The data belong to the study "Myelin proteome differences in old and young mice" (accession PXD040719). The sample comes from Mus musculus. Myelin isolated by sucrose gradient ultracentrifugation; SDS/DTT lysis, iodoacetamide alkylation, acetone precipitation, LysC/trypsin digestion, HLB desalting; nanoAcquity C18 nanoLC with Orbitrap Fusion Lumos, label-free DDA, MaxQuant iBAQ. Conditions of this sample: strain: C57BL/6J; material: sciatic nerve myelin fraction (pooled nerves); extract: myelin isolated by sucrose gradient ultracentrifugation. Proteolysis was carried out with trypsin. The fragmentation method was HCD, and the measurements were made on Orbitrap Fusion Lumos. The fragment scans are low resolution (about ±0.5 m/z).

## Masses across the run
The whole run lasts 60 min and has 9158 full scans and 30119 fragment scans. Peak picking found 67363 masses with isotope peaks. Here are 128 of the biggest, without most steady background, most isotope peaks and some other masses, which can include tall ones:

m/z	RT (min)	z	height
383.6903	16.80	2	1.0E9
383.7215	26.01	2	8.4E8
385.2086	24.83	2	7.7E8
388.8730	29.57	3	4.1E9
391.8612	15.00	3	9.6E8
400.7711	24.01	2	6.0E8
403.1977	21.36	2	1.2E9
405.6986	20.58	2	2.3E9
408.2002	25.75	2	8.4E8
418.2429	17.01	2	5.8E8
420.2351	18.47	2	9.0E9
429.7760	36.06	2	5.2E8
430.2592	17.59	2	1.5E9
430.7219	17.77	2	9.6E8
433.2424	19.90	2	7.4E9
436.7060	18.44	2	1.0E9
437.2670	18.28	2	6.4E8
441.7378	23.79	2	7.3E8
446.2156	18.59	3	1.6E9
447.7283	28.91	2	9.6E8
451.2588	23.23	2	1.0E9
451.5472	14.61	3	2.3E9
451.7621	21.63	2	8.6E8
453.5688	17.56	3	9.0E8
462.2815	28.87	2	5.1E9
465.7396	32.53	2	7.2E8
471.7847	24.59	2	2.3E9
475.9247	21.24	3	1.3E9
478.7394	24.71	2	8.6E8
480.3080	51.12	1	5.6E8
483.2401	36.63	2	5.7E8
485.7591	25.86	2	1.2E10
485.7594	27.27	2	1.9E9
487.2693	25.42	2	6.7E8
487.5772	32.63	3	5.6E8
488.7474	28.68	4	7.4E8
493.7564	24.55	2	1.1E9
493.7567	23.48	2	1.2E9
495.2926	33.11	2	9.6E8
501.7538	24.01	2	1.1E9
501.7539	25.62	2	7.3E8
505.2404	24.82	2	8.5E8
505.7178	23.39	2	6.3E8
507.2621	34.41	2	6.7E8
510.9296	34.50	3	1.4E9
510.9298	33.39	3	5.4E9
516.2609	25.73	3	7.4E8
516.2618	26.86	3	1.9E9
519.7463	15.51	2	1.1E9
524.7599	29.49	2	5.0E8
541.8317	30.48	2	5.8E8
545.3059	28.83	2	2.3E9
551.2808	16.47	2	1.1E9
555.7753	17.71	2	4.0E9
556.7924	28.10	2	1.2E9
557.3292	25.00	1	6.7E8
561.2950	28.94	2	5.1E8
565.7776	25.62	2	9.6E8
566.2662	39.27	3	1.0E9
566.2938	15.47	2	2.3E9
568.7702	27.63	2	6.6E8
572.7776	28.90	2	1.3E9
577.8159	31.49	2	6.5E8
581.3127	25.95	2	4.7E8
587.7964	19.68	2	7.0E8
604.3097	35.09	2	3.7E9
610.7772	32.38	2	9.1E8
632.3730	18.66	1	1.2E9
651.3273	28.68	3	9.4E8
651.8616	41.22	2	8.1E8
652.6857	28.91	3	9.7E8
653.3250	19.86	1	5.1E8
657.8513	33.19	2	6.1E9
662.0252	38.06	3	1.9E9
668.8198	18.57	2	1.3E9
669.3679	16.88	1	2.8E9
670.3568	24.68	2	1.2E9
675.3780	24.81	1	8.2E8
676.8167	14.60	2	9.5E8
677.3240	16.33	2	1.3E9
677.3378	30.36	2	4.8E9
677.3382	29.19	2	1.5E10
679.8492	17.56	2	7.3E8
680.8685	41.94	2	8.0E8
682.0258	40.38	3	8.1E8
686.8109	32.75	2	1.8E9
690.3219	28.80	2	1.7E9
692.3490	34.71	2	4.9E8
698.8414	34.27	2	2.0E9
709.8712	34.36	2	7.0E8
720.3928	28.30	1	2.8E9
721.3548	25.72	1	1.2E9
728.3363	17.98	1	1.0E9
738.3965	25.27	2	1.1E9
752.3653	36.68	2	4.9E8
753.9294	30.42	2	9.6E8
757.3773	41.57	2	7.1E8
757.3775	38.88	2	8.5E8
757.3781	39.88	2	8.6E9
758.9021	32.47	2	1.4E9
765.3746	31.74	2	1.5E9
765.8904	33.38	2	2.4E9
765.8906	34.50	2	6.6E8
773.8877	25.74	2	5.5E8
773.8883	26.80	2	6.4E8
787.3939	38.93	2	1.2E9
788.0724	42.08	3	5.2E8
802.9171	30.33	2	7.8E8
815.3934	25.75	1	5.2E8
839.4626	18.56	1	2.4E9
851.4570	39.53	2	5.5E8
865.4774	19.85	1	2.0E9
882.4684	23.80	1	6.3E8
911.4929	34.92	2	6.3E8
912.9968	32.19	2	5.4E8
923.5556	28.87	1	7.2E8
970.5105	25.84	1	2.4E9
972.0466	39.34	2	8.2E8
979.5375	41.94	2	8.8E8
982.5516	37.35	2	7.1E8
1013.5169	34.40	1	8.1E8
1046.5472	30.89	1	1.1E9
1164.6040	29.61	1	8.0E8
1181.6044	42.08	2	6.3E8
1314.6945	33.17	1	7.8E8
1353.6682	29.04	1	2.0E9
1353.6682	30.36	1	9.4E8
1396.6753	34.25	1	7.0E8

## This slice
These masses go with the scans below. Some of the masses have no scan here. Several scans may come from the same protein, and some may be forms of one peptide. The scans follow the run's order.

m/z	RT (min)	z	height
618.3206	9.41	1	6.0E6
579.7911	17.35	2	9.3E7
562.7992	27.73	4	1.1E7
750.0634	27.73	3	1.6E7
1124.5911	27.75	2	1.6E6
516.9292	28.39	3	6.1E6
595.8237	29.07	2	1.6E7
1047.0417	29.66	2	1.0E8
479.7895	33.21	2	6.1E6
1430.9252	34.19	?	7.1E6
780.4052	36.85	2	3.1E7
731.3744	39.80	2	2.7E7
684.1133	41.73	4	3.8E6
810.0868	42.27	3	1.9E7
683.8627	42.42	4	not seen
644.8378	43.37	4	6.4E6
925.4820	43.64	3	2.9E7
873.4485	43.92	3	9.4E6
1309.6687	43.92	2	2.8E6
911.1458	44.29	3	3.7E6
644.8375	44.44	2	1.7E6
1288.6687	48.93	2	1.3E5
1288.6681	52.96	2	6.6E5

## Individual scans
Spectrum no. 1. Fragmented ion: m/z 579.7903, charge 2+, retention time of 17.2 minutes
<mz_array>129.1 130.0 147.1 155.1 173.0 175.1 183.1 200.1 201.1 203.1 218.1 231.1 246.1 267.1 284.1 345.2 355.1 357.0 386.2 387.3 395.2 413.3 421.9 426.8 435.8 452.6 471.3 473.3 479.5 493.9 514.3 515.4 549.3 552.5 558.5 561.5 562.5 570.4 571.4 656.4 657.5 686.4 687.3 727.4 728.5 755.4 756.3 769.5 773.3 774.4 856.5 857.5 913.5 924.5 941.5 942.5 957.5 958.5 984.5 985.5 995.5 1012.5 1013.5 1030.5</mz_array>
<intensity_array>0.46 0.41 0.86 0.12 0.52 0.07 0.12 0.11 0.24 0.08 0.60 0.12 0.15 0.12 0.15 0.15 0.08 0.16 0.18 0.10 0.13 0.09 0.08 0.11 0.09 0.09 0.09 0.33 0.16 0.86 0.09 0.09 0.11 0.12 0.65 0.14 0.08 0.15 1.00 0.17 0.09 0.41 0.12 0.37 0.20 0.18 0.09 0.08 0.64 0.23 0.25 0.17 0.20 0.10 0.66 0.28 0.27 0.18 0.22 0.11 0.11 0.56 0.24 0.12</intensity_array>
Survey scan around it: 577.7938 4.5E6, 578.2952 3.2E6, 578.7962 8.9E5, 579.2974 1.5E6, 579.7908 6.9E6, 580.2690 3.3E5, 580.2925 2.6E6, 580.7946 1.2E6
Peak assignments: 129.1 (y1-H2O), 147.1 (y1), 173.0 (b1), 200.1 (y2-H2O), 201.1 (y2-NH3), 218.1 (y2), 386.2 (y4), 473.3 (y5), 493.9 (y9(2+)), 686.4 (b5), 687.3 (b5 M+1), 755.4 (b6-H2O), 773.3 (b6), 774.4 (b6 M+1), 913.5 (a8), 924.5 (b8-NH3), 941.5 (b8), 942.5 (b8 M+1), 984.5 (a9), 995.5 (b9-NH3), 1012.5 (b9), 1013.5 (b9 M+1)
What it could be:
#1 (+43.01)-ELREDSPAAK 90%
Source protein: Periaxin (Prx, O55103)

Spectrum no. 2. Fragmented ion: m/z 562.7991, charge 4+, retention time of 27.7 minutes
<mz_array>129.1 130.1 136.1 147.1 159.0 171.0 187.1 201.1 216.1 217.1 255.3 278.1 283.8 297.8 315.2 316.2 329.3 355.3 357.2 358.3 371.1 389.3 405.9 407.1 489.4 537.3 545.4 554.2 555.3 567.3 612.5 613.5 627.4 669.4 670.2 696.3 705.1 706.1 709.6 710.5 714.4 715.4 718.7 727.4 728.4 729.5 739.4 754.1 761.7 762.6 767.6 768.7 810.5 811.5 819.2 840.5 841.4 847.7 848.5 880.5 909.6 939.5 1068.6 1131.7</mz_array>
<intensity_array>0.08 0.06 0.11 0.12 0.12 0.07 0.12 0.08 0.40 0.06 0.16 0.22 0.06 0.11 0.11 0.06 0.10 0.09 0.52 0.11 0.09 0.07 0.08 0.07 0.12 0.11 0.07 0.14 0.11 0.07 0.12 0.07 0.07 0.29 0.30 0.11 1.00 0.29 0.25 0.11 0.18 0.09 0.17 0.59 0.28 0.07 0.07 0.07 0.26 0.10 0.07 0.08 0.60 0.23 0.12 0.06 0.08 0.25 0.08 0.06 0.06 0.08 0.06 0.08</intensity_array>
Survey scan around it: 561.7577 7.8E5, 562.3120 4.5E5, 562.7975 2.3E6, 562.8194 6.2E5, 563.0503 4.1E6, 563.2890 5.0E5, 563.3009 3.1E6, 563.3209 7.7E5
Peak assignments: 136.1 (imm Y), 147.1 (y1), 278.1 (y2), 329.3 (a3), 357.2 (b3), 358.3 (b3 M+1), 389.3 (y3-H2O), 537.3 (b5-H2O), 627.4 (y5), 669.4 (y12(2+)), 705.1 (y13(2+)), 709.6 (b14-H2O(2+)), 714.4 (y6), 715.4 (y6 M+1), 718.7 (b14(2+)), 727.4 (b7), 728.4 (b7 M+1), 761.7 (y14(2+)), 819.2 (y15(2+)), 840.5 (b8), 847.7 (y16(2+)), 1068.6 (y10)
What it could be:
#1 RTVPTGDLALRPGTVSGYEMK 99%
Source protein: Periaxin (Prx, O55103)

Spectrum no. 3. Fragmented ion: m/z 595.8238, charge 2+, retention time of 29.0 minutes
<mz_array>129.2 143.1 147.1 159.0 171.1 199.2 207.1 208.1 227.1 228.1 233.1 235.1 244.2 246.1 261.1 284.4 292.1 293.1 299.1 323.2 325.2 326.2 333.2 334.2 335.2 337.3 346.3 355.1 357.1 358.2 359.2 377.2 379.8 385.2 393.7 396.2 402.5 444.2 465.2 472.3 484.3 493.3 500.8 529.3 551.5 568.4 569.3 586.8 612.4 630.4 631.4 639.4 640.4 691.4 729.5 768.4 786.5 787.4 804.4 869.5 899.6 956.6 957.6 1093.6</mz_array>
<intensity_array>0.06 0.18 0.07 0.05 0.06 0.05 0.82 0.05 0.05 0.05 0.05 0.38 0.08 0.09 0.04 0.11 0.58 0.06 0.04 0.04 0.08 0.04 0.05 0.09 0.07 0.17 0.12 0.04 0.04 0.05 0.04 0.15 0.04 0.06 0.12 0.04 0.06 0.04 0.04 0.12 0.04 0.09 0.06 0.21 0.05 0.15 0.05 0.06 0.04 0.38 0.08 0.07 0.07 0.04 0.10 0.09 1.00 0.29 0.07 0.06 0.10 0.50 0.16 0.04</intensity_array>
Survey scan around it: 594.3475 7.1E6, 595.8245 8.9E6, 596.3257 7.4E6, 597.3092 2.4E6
Peak assignments: 129.2 (y1-H2O), 147.1 (y1), 207.1 (a2), 228.1 (y2-H2O), 235.1 (b2), 246.1 (y2), 292.1 (b3), 357.1 (y3-H2O), 358.2 (y3-NH3), 377.2 (a4), 393.7 (y8(2+)), 444.2 (b5-H2O), 472.3 (y4), 529.3 (y5), 612.4 (y6-H2O), 630.4 (y6), 631.4 (y6 M+1), 691.4 (a8), 729.5 (y7), 768.4 (y8-H2O), 786.5 (y8), 787.4 (y8 M+1), 899.6 (y9), 956.6 (y10), 957.6 (y10 M+1)
What it could be:
#1 SFGIGVTGPEVK 99%
Source protein: a variant or close relative of Periaxin (Prx, O55103)

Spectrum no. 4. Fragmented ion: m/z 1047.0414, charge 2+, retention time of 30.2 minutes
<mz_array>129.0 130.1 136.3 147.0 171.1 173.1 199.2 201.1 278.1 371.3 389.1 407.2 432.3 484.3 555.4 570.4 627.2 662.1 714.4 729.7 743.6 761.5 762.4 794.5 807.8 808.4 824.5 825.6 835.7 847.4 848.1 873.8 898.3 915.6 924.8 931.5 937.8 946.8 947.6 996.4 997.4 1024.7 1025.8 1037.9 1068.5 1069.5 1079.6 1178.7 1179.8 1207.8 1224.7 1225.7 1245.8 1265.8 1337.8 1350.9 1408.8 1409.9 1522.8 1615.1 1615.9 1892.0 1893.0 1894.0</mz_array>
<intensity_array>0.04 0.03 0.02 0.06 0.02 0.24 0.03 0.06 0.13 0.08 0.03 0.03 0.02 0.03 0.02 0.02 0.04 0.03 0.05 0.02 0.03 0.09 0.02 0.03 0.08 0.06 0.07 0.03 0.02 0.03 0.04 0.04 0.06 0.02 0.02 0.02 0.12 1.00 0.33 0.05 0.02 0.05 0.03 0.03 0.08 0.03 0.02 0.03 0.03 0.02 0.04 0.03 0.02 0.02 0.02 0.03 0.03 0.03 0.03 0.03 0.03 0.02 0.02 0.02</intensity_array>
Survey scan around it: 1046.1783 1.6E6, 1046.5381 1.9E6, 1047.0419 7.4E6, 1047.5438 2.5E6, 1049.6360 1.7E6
Peak assignments: 129.0 (y1-H2O), 136.3 (imm Y), 147.0 (y1), 173.1 (a2), 201.1 (b2), 278.1 (y2), 371.3 (a4), 389.1 (y3-H2O), 407.2 (y3), 570.4 (y4), 627.2 (y5), 714.4 (y6), 761.5 (y14(2+)), 847.4 (y16(2+)), 898.3 (y17(2+)), 937.8 (y18-H2O(2+)), 946.8 (y18(2+)), 1024.7 (b10), 1025.8 (b10 M+1), 1068.5 (y10), 1069.5 (y10 M+1), 1178.7 (b12), 1179.8 (b12 M+1), 1224.7 (y11), 1225.7 (y11 M+1), 1337.8 (y12), 1350.9 (a14), 1408.8 (y13), 1522.8 (b16)
What it could be:
#1 TVPTGDLALRPGTVSGYEMK selected as M+1 99%
Source protein: Periaxin (Prx, O55103)

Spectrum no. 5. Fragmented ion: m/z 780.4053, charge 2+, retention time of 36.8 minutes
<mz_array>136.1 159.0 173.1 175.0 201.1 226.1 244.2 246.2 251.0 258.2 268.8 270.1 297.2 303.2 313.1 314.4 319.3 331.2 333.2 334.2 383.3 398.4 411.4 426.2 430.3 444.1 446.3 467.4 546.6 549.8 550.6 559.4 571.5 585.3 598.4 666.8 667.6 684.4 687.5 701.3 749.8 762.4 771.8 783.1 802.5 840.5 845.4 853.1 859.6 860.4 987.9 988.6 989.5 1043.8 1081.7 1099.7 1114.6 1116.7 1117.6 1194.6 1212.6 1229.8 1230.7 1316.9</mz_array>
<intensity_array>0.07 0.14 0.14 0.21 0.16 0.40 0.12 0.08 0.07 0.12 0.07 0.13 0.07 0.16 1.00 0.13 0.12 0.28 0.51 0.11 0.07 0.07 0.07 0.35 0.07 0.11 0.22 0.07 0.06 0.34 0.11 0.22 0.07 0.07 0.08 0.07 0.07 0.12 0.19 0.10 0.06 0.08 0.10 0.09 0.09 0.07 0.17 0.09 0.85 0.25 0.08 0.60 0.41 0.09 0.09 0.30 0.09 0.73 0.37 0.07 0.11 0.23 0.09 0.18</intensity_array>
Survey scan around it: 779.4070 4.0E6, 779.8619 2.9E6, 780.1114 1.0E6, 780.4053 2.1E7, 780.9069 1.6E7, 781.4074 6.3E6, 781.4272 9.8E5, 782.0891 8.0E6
Peak assignments: 226.1 (b2-H2O), 244.2 (b2), 246.2 (y2), 303.2 (a3), 313.1 (b3-H2O), 331.2 (b3), 333.2 (y3), 426.2 (b4-H2O), 430.3 (y8(2+)), 446.3 (y4), 549.8 (y10-H2O(2+)), 559.4 (y5), 684.4 (b6-NH3), 687.5 (y6), 701.3 (b6), 802.5 (y7), 859.6 (y8), 860.4 (y8 M+1), 988.6 (y9), 989.5 (y9 M+1), 1114.6 (b10), 1116.7 (y10), 1117.6 (y10 M+1), 1212.6 (y11-NH3), 1229.8 (y11), 1230.7 (y11 M+1), 1316.9 (y12)
What it could be:
#1 (+43.01)-SLSLQEGDQLLSAR 85%
#2 something else 15%
Source protein: Periaxin (Prx, O55103)

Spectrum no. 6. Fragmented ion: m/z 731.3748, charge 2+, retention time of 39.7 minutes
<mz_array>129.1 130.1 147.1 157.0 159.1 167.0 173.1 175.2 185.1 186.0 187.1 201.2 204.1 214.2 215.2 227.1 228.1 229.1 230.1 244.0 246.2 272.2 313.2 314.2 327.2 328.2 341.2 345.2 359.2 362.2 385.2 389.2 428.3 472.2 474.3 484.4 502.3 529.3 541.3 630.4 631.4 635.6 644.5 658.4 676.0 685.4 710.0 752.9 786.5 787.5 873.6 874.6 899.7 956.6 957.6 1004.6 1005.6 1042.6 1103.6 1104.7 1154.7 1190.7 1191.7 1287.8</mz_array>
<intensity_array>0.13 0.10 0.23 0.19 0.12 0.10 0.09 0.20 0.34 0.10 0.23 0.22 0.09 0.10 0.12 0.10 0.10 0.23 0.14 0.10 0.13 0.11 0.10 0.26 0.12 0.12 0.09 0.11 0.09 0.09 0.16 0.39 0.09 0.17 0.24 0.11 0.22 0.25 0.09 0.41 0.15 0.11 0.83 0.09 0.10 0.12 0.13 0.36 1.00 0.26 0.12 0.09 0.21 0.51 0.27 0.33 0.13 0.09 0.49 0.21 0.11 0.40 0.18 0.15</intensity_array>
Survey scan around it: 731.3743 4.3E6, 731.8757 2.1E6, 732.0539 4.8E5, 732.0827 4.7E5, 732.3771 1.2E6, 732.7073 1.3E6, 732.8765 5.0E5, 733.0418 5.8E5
Relative to scan 3, the neutral mass is about 271.10 Da heavier. Shared peaks include scan 3's y2, y4, y5, y6, y8, y9 and y10.
Peak assignments: 129.1 (y1-H2O), 147.1 (y1 or a1), 175.2 (b1), 246.2 (y2), 272.2 (b2), 341.2 (b3-H2O), 359.2 (b3), 472.2 (y4), 529.3 (y5), 630.4 (y6), 631.4 (y6 M+1), 644.5 (y13(2+)), 658.4 (b6-H2O), 786.5 (y8), 787.5 (y8 M+1), 899.7 (y9), 956.6 (y10), 957.6 (y10 M+1), 1103.6 (y11), 1104.7 (y11 M+1), 1190.7 (y12), 1191.7 (y12 M+1), 1287.8 (y13)
What it could be:
#1 (+43.01)-MPSFGIGVTGPEVK 75%
#2 something else 25%
Source protein: a variant or close relative of Periaxin (Prx, O55103), if the peptide is right

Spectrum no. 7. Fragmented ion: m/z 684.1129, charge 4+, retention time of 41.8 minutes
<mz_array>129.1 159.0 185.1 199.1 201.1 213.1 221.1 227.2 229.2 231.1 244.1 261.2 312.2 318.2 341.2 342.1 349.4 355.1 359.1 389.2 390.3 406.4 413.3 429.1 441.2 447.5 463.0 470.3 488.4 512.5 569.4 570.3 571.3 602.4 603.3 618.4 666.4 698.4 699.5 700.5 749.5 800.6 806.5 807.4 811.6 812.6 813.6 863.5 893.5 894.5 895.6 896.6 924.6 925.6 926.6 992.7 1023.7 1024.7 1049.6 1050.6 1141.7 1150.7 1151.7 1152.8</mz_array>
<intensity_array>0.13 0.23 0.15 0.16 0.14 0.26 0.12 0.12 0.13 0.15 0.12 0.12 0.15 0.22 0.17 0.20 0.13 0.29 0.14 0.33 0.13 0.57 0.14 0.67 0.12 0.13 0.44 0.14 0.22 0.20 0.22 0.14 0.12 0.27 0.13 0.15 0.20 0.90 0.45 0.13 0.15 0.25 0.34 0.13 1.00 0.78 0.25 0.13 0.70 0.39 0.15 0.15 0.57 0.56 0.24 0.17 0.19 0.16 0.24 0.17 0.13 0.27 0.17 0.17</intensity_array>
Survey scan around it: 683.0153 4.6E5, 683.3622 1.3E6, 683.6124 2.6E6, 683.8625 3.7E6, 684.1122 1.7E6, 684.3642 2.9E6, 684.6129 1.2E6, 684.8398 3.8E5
Peak assignments: 129.1 (a1 or y1-H2O), 244.1 (y3-NH3), 261.2 (y3), 318.2 (y4), 389.2 (y5), 406.4 (b7(2+)), 447.5 (y10(2+)), 463.0 (b8(2+)), 470.3 (b4), 488.4 (y6), 512.5 (b9(2+)), 569.4 (b5), 602.4 (y7), 603.3 (y7 M+1), 698.4 (b6), 699.5 (b6 M+1), 749.5 (y8), 806.5 (y9), 807.4 (y9 M+1), 811.6 (b7), 893.5 (y10), 894.5 (y10 M+1), 924.6 (b8), 992.7 (y11), 1023.7 (b9), 1049.6 (y12), 1050.6 (y12 M+1), 1150.7 (y13), 1151.7 (y13 M+1)
What it could be:
#1 RAELVEIIVETEAQTGVSGFNVAGGGK selected as M+2 99%
Source protein: Periaxin (Prx, O55103)

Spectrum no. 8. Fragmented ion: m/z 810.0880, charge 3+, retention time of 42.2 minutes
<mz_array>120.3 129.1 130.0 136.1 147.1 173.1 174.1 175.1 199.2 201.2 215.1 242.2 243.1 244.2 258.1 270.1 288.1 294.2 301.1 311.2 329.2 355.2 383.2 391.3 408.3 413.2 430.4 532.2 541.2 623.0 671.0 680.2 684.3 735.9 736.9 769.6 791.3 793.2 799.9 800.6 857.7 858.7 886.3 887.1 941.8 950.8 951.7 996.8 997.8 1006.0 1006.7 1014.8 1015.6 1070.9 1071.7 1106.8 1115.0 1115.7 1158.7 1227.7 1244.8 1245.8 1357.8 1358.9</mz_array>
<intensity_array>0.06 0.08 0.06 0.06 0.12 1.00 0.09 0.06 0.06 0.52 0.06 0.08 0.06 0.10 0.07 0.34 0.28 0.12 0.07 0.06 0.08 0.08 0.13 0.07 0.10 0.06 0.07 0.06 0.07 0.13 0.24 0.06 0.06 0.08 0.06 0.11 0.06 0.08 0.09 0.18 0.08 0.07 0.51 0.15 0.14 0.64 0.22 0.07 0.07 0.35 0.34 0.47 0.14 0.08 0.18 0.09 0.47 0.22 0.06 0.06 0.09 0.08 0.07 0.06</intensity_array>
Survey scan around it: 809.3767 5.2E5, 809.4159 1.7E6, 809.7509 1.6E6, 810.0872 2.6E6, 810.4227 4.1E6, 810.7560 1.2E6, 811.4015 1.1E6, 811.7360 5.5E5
Peak assignments: 120.3 (imm F), 129.1 (y1-H2O), 147.1 (y1), 173.1 (a2), 201.2 (b2), 270.1 (b3-H2O), 288.1 (b3), 294.2 (y2), 383.2 (b4-H2O), 391.3 (y3-NH3), 408.3 (y3), 623.0 (y10(2+)), 684.3 (y5), 735.9 (y12(2+)), 799.9 (y13(2+) or b15(2+)), 857.7 (y14(2+)), 886.3 (y15(2+)), 950.8 (y16(2+)), 1014.8 (y17(2+)), 1115.0 (y19(2+)), 1227.7 (y10-NH3), 1244.8 (y10), 1245.8 (y10 M+1), 1357.8 (y11), 1358.9 (y11 M+1)
What it could be:
#1 SLSLQEGDQLLSARVFFENFK 99%
Source protein: Periaxin (Prx, O55103)

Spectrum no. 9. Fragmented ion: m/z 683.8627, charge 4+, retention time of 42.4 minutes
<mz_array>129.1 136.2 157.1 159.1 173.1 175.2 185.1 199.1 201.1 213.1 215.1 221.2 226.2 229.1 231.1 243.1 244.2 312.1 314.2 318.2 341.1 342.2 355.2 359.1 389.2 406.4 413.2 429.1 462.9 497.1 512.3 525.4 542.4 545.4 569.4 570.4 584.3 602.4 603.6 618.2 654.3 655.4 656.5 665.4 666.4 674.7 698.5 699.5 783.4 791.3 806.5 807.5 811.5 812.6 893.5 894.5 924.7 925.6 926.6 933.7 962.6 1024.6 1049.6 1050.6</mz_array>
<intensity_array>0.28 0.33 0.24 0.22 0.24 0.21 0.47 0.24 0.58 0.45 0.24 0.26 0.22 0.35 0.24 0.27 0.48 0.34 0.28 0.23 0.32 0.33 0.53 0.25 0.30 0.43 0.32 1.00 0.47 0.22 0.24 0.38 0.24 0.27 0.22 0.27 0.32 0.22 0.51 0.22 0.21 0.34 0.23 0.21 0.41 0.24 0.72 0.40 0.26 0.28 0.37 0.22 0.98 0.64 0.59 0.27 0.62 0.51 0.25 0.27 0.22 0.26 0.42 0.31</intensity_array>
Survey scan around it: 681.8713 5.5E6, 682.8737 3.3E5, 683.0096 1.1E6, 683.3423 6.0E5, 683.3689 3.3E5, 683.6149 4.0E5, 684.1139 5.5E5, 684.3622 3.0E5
Peak assignments: 129.1 (a1 or y1-H2O), 243.1 (y3-H2O), 318.2 (y4), 389.2 (y5), 406.4 (b7(2+)), 462.9 (b8(2+)), 512.3 (b9(2+)), 525.4 (y12(2+)), 569.4 (b5), 602.4 (y7), 698.5 (b6), 699.5 (b6 M+1), 806.5 (y9), 807.5 (y9 M+1), 811.5 (b7), 812.6 (b7 M+1), 893.5 (y10), 894.5 (y10 M+1), 924.7 (b8), 1049.6 (y12), 1050.6 (y12 M+1)
What it could be:
#1 RAELVEIIVETEAQTGVSGFNVAGGGK selected as M+1 99%
Source protein: Periaxin (Prx, O55103)

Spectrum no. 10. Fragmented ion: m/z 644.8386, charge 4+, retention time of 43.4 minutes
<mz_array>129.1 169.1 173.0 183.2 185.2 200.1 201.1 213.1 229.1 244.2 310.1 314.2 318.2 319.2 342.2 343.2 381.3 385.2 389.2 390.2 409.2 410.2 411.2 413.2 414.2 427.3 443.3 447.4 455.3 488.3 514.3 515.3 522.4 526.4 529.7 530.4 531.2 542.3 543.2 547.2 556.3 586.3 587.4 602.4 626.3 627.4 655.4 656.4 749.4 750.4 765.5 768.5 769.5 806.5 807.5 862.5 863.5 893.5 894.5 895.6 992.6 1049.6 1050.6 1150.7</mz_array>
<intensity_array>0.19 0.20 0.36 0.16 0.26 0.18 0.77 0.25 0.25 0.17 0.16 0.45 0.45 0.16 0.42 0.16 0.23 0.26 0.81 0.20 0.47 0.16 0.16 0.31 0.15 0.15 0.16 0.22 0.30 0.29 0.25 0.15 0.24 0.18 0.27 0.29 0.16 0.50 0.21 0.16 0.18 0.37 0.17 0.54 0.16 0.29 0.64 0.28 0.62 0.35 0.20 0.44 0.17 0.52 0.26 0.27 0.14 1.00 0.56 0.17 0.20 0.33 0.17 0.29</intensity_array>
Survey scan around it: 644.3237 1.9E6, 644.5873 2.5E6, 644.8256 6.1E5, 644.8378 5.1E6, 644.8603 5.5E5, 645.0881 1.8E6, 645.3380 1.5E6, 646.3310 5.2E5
Peak assignments: 129.1 (y1-H2O), 173.0 (a2), 183.2 (b2-H2O), 201.1 (b2), 244.2 (y3-NH3), 314.2 (b3), 318.2 (y4), 389.2 (y5), 390.2 (y5 M+1), 413.2 (b4), 447.4 (y10(2+)), 488.3 (y6), 514.3 (a5), 542.3 (b5), 543.2 (b5 M+1), 602.4 (y7), 627.4 (a6), 655.4 (b6), 656.4 (b6 M+1), 749.4 (y8), 750.4 (y8 M+1), 768.5 (b7), 769.5 (b7 M+1), 806.5 (y9), 807.5 (y9 M+1), 893.5 (y10), 894.5 (y10 M+1), 992.6 (y11), 1049.6 (y12), 1050.6 (y12 M+1), 1150.7 (y13)
What it could be:
#1 AELVEIIVETEAQTGVSGFNVAGGGK selected as M+1 99%
Source protein: Periaxin (Prx, O55103)

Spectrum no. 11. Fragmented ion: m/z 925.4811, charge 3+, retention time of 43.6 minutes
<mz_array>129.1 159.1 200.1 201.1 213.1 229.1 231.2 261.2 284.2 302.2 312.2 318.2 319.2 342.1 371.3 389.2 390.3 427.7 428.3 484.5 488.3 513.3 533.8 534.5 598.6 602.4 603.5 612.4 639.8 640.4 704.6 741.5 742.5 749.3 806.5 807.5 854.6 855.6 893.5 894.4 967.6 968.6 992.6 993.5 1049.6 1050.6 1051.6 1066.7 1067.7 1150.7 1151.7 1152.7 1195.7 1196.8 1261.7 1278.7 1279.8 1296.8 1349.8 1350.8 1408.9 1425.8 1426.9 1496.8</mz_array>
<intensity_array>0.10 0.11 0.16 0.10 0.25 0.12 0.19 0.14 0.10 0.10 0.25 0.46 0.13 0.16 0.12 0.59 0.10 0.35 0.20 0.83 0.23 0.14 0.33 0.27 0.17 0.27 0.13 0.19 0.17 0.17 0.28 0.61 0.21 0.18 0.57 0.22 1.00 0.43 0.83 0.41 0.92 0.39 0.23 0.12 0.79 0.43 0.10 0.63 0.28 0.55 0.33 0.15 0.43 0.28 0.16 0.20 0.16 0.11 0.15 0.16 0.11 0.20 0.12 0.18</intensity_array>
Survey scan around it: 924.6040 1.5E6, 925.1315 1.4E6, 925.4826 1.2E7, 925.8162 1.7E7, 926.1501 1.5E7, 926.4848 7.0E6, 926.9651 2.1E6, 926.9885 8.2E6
Peak assignments: 129.1 (y1-H2O), 200.1 (b1), 261.2 (y3), 318.2 (y4), 371.3 (y5-H2O or b6(2+)), 389.2 (y5), 390.3 (y5 M+1), 427.7 (b7(2+)), 484.5 (b8(2+)), 488.3 (y6), 513.3 (b4), 533.8 (b9(2+)), 598.6 (b10(2+)), 602.4 (y7), 603.5 (y7 M+1), 612.4 (b5), 639.8 (y14(2+)), 741.5 (b6), 742.5 (b6 M+1), 749.3 (y8 or b13(2+)), 806.5 (y9), 807.5 (y9 M+1), 854.6 (b7), 855.6 (b7 M+1), 893.5 (y10), 894.4 (y10 M+1), 967.6 (b8), 968.6 (b8 M+1), 992.6 (y11), 993.5 (y11 M+1), 1049.6 (y12), 1050.6 (y12 M+1), 1066.7 (b9), 1067.7 (b9 M+1), 1150.7 (y13), 1151.7 (y13 M+1), 1195.7 (b10), 1196.8 (b10 M+1), 1261.7 (y14-NH3), 1278.7 (y14), 1296.8 (b11), 1349.8 (y15), 1425.8 (b12), 1426.9 (b12 M+1), 1496.8 (b13)
What it could be:
#1 (+43.01)-RAELVEIIVETEAQTGVSGFNVAGGGK 70%
#2 something else 30%
Source protein: Periaxin (Prx, O55103), if the peptide is right

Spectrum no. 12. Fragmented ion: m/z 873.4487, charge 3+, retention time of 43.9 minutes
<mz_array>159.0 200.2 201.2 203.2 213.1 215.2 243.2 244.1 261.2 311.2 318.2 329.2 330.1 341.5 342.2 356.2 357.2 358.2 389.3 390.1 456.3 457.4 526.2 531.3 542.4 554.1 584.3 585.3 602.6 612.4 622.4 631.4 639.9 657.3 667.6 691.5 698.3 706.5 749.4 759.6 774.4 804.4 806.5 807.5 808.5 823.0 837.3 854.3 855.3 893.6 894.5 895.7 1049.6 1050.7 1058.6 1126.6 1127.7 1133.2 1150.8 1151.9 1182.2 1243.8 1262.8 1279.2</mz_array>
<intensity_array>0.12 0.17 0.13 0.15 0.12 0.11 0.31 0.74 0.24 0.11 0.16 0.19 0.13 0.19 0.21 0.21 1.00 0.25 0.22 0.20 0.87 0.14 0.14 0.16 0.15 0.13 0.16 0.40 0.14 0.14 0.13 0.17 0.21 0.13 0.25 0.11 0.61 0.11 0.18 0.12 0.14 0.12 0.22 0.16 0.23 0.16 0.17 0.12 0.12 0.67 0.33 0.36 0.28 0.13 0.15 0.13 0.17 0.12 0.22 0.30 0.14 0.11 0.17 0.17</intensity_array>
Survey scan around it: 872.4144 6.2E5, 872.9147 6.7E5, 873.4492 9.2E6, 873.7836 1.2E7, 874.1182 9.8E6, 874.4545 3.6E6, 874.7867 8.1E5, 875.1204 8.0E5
Peak assignments: 243.2 (y3-H2O), 244.1 (b2), 261.2 (y3), 318.2 (y4), 329.2 (a3), 357.2 (b3), 358.2 (b3 M+1), 389.3 (y5), 456.3 (b4), 457.4 (b4 M+1), 585.3 (b5), 639.9 (y14(2+)), 698.3 (b6), 749.4 (y8), 806.5 (y9), 855.3 (y18(2+)), 893.6 (y10), 894.5 (y10 M+1), 895.7 (y19-H2O(2+)), 1049.6 (y12), 1050.7 (y12 M+1), 1150.8 (y13)
What it could be:
#1 (+43.01)-AELVEIIVETEAQTGVSGFNVAGGGK 90%
Source protein: Periaxin (Prx, O55103)

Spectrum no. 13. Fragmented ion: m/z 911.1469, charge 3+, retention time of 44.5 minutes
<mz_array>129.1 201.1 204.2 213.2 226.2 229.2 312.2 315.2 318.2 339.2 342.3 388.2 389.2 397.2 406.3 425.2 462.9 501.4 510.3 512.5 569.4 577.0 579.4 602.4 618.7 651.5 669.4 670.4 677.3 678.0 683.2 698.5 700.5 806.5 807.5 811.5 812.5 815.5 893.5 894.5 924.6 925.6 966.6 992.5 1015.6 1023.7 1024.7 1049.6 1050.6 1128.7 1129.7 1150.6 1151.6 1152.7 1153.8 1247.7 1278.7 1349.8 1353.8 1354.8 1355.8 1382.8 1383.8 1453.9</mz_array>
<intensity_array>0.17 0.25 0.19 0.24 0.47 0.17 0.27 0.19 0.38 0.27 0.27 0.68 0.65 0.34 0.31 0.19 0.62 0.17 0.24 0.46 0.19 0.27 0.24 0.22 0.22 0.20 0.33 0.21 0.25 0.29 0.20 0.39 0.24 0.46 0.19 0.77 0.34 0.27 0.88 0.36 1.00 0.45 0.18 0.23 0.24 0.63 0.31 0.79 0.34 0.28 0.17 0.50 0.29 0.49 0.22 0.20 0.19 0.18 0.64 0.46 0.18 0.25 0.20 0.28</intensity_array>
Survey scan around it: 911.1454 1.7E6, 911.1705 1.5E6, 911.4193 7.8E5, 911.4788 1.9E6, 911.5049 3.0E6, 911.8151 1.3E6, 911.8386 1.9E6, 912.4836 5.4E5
Relative to scan 12, the neutral mass is about 113.09 Da heavier. Recurring here: scan 12's y4, y5, y9, y10, y12 and y13. Moved by the same mass: that scan's b4 to 569.4 (b5 here), b5 to 698.5 (b6 here), b6 to 811.5 (b7 here).
Peak assignments: 129.1 (a1 or y1-H2O), 204.2 (y2), 318.2 (y4), 339.2 (b3-H2O), 389.2 (y5), 406.3 (b7(2+)), 462.9 (b8(2+)), 512.5 (b9(2+)), 569.4 (b5), 577.0 (b10(2+)), 602.4 (y7), 698.5 (b6), 806.5 (y9), 807.5 (y9 M+1), 811.5 (b7), 812.5 (b7 M+1), 893.5 (y10), 894.5 (y10 M+1), 924.6 (b8), 925.6 (b8 M+1), 992.5 (y11), 1023.7 (b9), 1024.7 (b9 M+1), 1049.6 (y12), 1050.6 (y12 M+1), 1150.6 (y13), 1151.6 (y13 M+1), 1152.7 (b10), 1153.8 (b10 M+1), 1278.7 (y14), 1349.8 (y15), 1382.8 (b12), 1383.8 (b12 M+1), 1453.9 (b13)
What it could be:
#1 RAELVEIIVETEAQTGVSGFNVAGGGK 99%
Source protein: Periaxin (Prx, O55103)

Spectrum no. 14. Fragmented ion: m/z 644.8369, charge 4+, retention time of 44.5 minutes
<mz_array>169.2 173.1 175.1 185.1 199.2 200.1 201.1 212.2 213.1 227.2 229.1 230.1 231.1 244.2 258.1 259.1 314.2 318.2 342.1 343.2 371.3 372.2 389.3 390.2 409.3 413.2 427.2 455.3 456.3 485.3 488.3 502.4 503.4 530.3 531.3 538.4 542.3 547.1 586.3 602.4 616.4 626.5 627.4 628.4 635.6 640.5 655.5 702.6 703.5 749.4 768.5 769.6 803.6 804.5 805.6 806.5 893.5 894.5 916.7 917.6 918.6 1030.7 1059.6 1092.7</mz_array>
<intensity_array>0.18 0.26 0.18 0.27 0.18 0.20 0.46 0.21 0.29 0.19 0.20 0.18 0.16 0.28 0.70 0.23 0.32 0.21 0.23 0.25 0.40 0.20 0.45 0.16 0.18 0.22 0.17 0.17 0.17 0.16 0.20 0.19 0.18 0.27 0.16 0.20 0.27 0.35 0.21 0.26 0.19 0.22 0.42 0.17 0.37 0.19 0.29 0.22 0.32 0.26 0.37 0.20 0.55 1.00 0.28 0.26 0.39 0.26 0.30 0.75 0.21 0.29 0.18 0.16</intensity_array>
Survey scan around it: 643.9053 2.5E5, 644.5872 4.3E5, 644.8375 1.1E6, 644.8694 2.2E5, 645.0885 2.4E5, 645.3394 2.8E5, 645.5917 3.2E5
Peak assignments: 173.1 (a2), 201.1 (b2), 244.2 (y3-NH3), 314.2 (b3), 318.2 (y4), 371.3 (y5-H2O), 389.3 (y5), 390.2 (y5 M+1), 413.2 (b4), 488.3 (y6), 542.3 (b5), 602.4 (y7), 627.4 (a6), 655.5 (b6), 749.4 (y8), 768.5 (b7), 769.6 (b7 M+1), 806.5 (y9), 893.5 (y10), 894.5 (y10 M+1)
What it could be:
#1 AELVEIIVETEAQTGVSGFNVAGGGK selected as M+1 99%
Source protein: Periaxin (Prx, O55103)

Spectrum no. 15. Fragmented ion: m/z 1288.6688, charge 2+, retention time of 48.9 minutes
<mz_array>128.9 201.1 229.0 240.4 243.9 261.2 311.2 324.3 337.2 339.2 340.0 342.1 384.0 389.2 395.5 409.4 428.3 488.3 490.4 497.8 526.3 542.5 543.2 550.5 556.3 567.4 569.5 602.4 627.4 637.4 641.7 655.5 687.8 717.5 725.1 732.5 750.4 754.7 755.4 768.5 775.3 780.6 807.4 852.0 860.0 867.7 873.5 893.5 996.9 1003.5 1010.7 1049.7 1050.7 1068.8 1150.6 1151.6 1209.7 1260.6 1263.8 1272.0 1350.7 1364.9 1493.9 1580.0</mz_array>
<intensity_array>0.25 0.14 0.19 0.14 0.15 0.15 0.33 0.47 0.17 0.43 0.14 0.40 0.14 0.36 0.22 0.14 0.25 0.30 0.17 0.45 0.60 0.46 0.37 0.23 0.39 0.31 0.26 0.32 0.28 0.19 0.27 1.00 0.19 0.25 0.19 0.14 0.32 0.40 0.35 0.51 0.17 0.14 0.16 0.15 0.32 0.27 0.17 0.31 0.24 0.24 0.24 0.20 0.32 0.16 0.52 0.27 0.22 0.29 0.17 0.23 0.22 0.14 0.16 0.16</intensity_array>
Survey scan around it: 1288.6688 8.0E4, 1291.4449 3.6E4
Peak assignments: 201.1 (b2), 261.2 (y3), 389.2 (y5), 488.3 (y6), 542.5 (b5), 602.4 (y7), 627.4 (a6), 637.4 (b6-H2O), 655.5 (b6), 732.5 (y8-NH3), 768.5 (b7), 867.7 (b8), 893.5 (y10), 1049.7 (y12), 1150.6 (y13), 1151.6 (y13 M+1), 1209.7 (b11-NH3), 1580.0 (y17)
What it could be:
#1 AELVEIIVETEAQTGVSGFNVAGGGK selected as M+1 99%
Source protein: Periaxin (Prx, O55103)

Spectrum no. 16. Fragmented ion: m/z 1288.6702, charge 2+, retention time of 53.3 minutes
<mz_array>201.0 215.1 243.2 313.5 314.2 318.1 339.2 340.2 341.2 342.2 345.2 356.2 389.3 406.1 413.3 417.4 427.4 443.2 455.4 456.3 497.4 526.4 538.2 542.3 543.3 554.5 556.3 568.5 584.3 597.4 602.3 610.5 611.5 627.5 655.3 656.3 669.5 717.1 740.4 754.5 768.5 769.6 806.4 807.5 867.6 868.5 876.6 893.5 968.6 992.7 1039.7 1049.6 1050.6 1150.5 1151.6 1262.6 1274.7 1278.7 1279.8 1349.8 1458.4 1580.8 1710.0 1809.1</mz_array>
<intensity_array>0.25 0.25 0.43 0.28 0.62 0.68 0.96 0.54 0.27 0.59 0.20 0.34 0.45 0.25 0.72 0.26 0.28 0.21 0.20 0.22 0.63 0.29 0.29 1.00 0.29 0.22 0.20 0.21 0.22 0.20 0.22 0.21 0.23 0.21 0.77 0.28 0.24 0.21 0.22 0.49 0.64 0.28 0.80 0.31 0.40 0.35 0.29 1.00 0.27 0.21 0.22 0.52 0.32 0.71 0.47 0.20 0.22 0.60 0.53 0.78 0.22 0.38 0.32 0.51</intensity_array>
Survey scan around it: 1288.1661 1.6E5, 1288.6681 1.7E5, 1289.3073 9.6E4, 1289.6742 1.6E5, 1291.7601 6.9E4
Peak assignments: 201.0 (b2), 243.2 (y3-H2O), 314.2 (b3), 318.1 (y4), 389.3 (y5), 413.3 (b4), 542.3 (b5), 543.3 (b5 M+1), 584.3 (y7-H2O), 602.3 (y7), 627.5 (a6), 655.3 (b6), 656.3 (b6 M+1), 768.5 (b7), 769.6 (b7 M+1), 806.4 (y9), 807.5 (y9 M+1), 867.6 (b8), 893.5 (y10), 968.6 (a9), 992.7 (y11), 1049.6 (y12), 1050.6 (y12 M+1), 1150.5 (y13), 1151.6 (y13 M+1), 1278.7 (y14), 1279.8 (y14 M+1), 1349.8 (y15)
What it could be:
#1 AELVEIIVETEAQTGVSGFNVAGGGK selected as M+1 99%
Source protein: Periaxin (Prx, O55103)

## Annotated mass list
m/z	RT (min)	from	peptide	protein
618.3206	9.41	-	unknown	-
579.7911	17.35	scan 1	(+43.01)-ELREDSPAAK	Prx
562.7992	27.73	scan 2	RTVPTGDLALRPGTVSGYEMK	Prx
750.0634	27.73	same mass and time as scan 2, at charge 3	RTVPTGDLALRPGTVSGYEMK	Prx
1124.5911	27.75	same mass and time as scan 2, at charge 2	RTVPTGDLALRPGTVSGYEMK	Prx
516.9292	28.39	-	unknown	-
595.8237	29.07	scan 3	SFGIGVTGPEVK	a variant or close relative of Prx
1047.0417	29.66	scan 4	TVPTGDLALRPGTVSGYEMK selected as M+1	Prx
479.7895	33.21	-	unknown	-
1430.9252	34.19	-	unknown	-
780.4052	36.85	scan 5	(+43.01)-SLSLQEGDQLLSAR	Prx
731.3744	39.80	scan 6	(+43.01)-MPSFGIGVTGPEVK (uncertain)	a variant or close relative of Prx, if the peptide is right
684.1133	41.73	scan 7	RAELVEIIVETEAQTGVSGFNVAGGGK selected as M+2	Prx
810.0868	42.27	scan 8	SLSLQEGDQLLSARVFFENFK	Prx
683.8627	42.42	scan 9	RAELVEIIVETEAQTGVSGFNVAGGGK selected as M+1	Prx
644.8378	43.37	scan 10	AELVEIIVETEAQTGVSGFNVAGGGK selected as M+1	Prx
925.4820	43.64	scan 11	(+43.01)-RAELVEIIVETEAQTGVSGFNVAGGGK (uncertain)	Prx, if the peptide is right
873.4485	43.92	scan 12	(+43.01)-AELVEIIVETEAQTGVSGFNVAGGGK	Prx
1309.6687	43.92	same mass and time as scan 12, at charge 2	(+43.01)-AELVEIIVETEAQTGVSGFNVAGGGK	Prx
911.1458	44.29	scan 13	RAELVEIIVETEAQTGVSGFNVAGGGK	Prx
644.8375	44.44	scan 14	AELVEIIVETEAQTGVSGFNVAGGGK selected as M+1	Prx
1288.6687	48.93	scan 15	AELVEIIVETEAQTGVSGFNVAGGGK selected as M+1	Prx
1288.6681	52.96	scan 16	AELVEIIVETEAQTGVSGFNVAGGGK selected as M+1	Prx

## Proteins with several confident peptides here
- Scans 1, 2, 3, 4, 5, 7, 8, 9, 10, 12, 13, 14, 15 and 16: 8 peptides of Periaxin (Prx, O55103) or of its close relatives. Scans 6 and 11 may belong here too.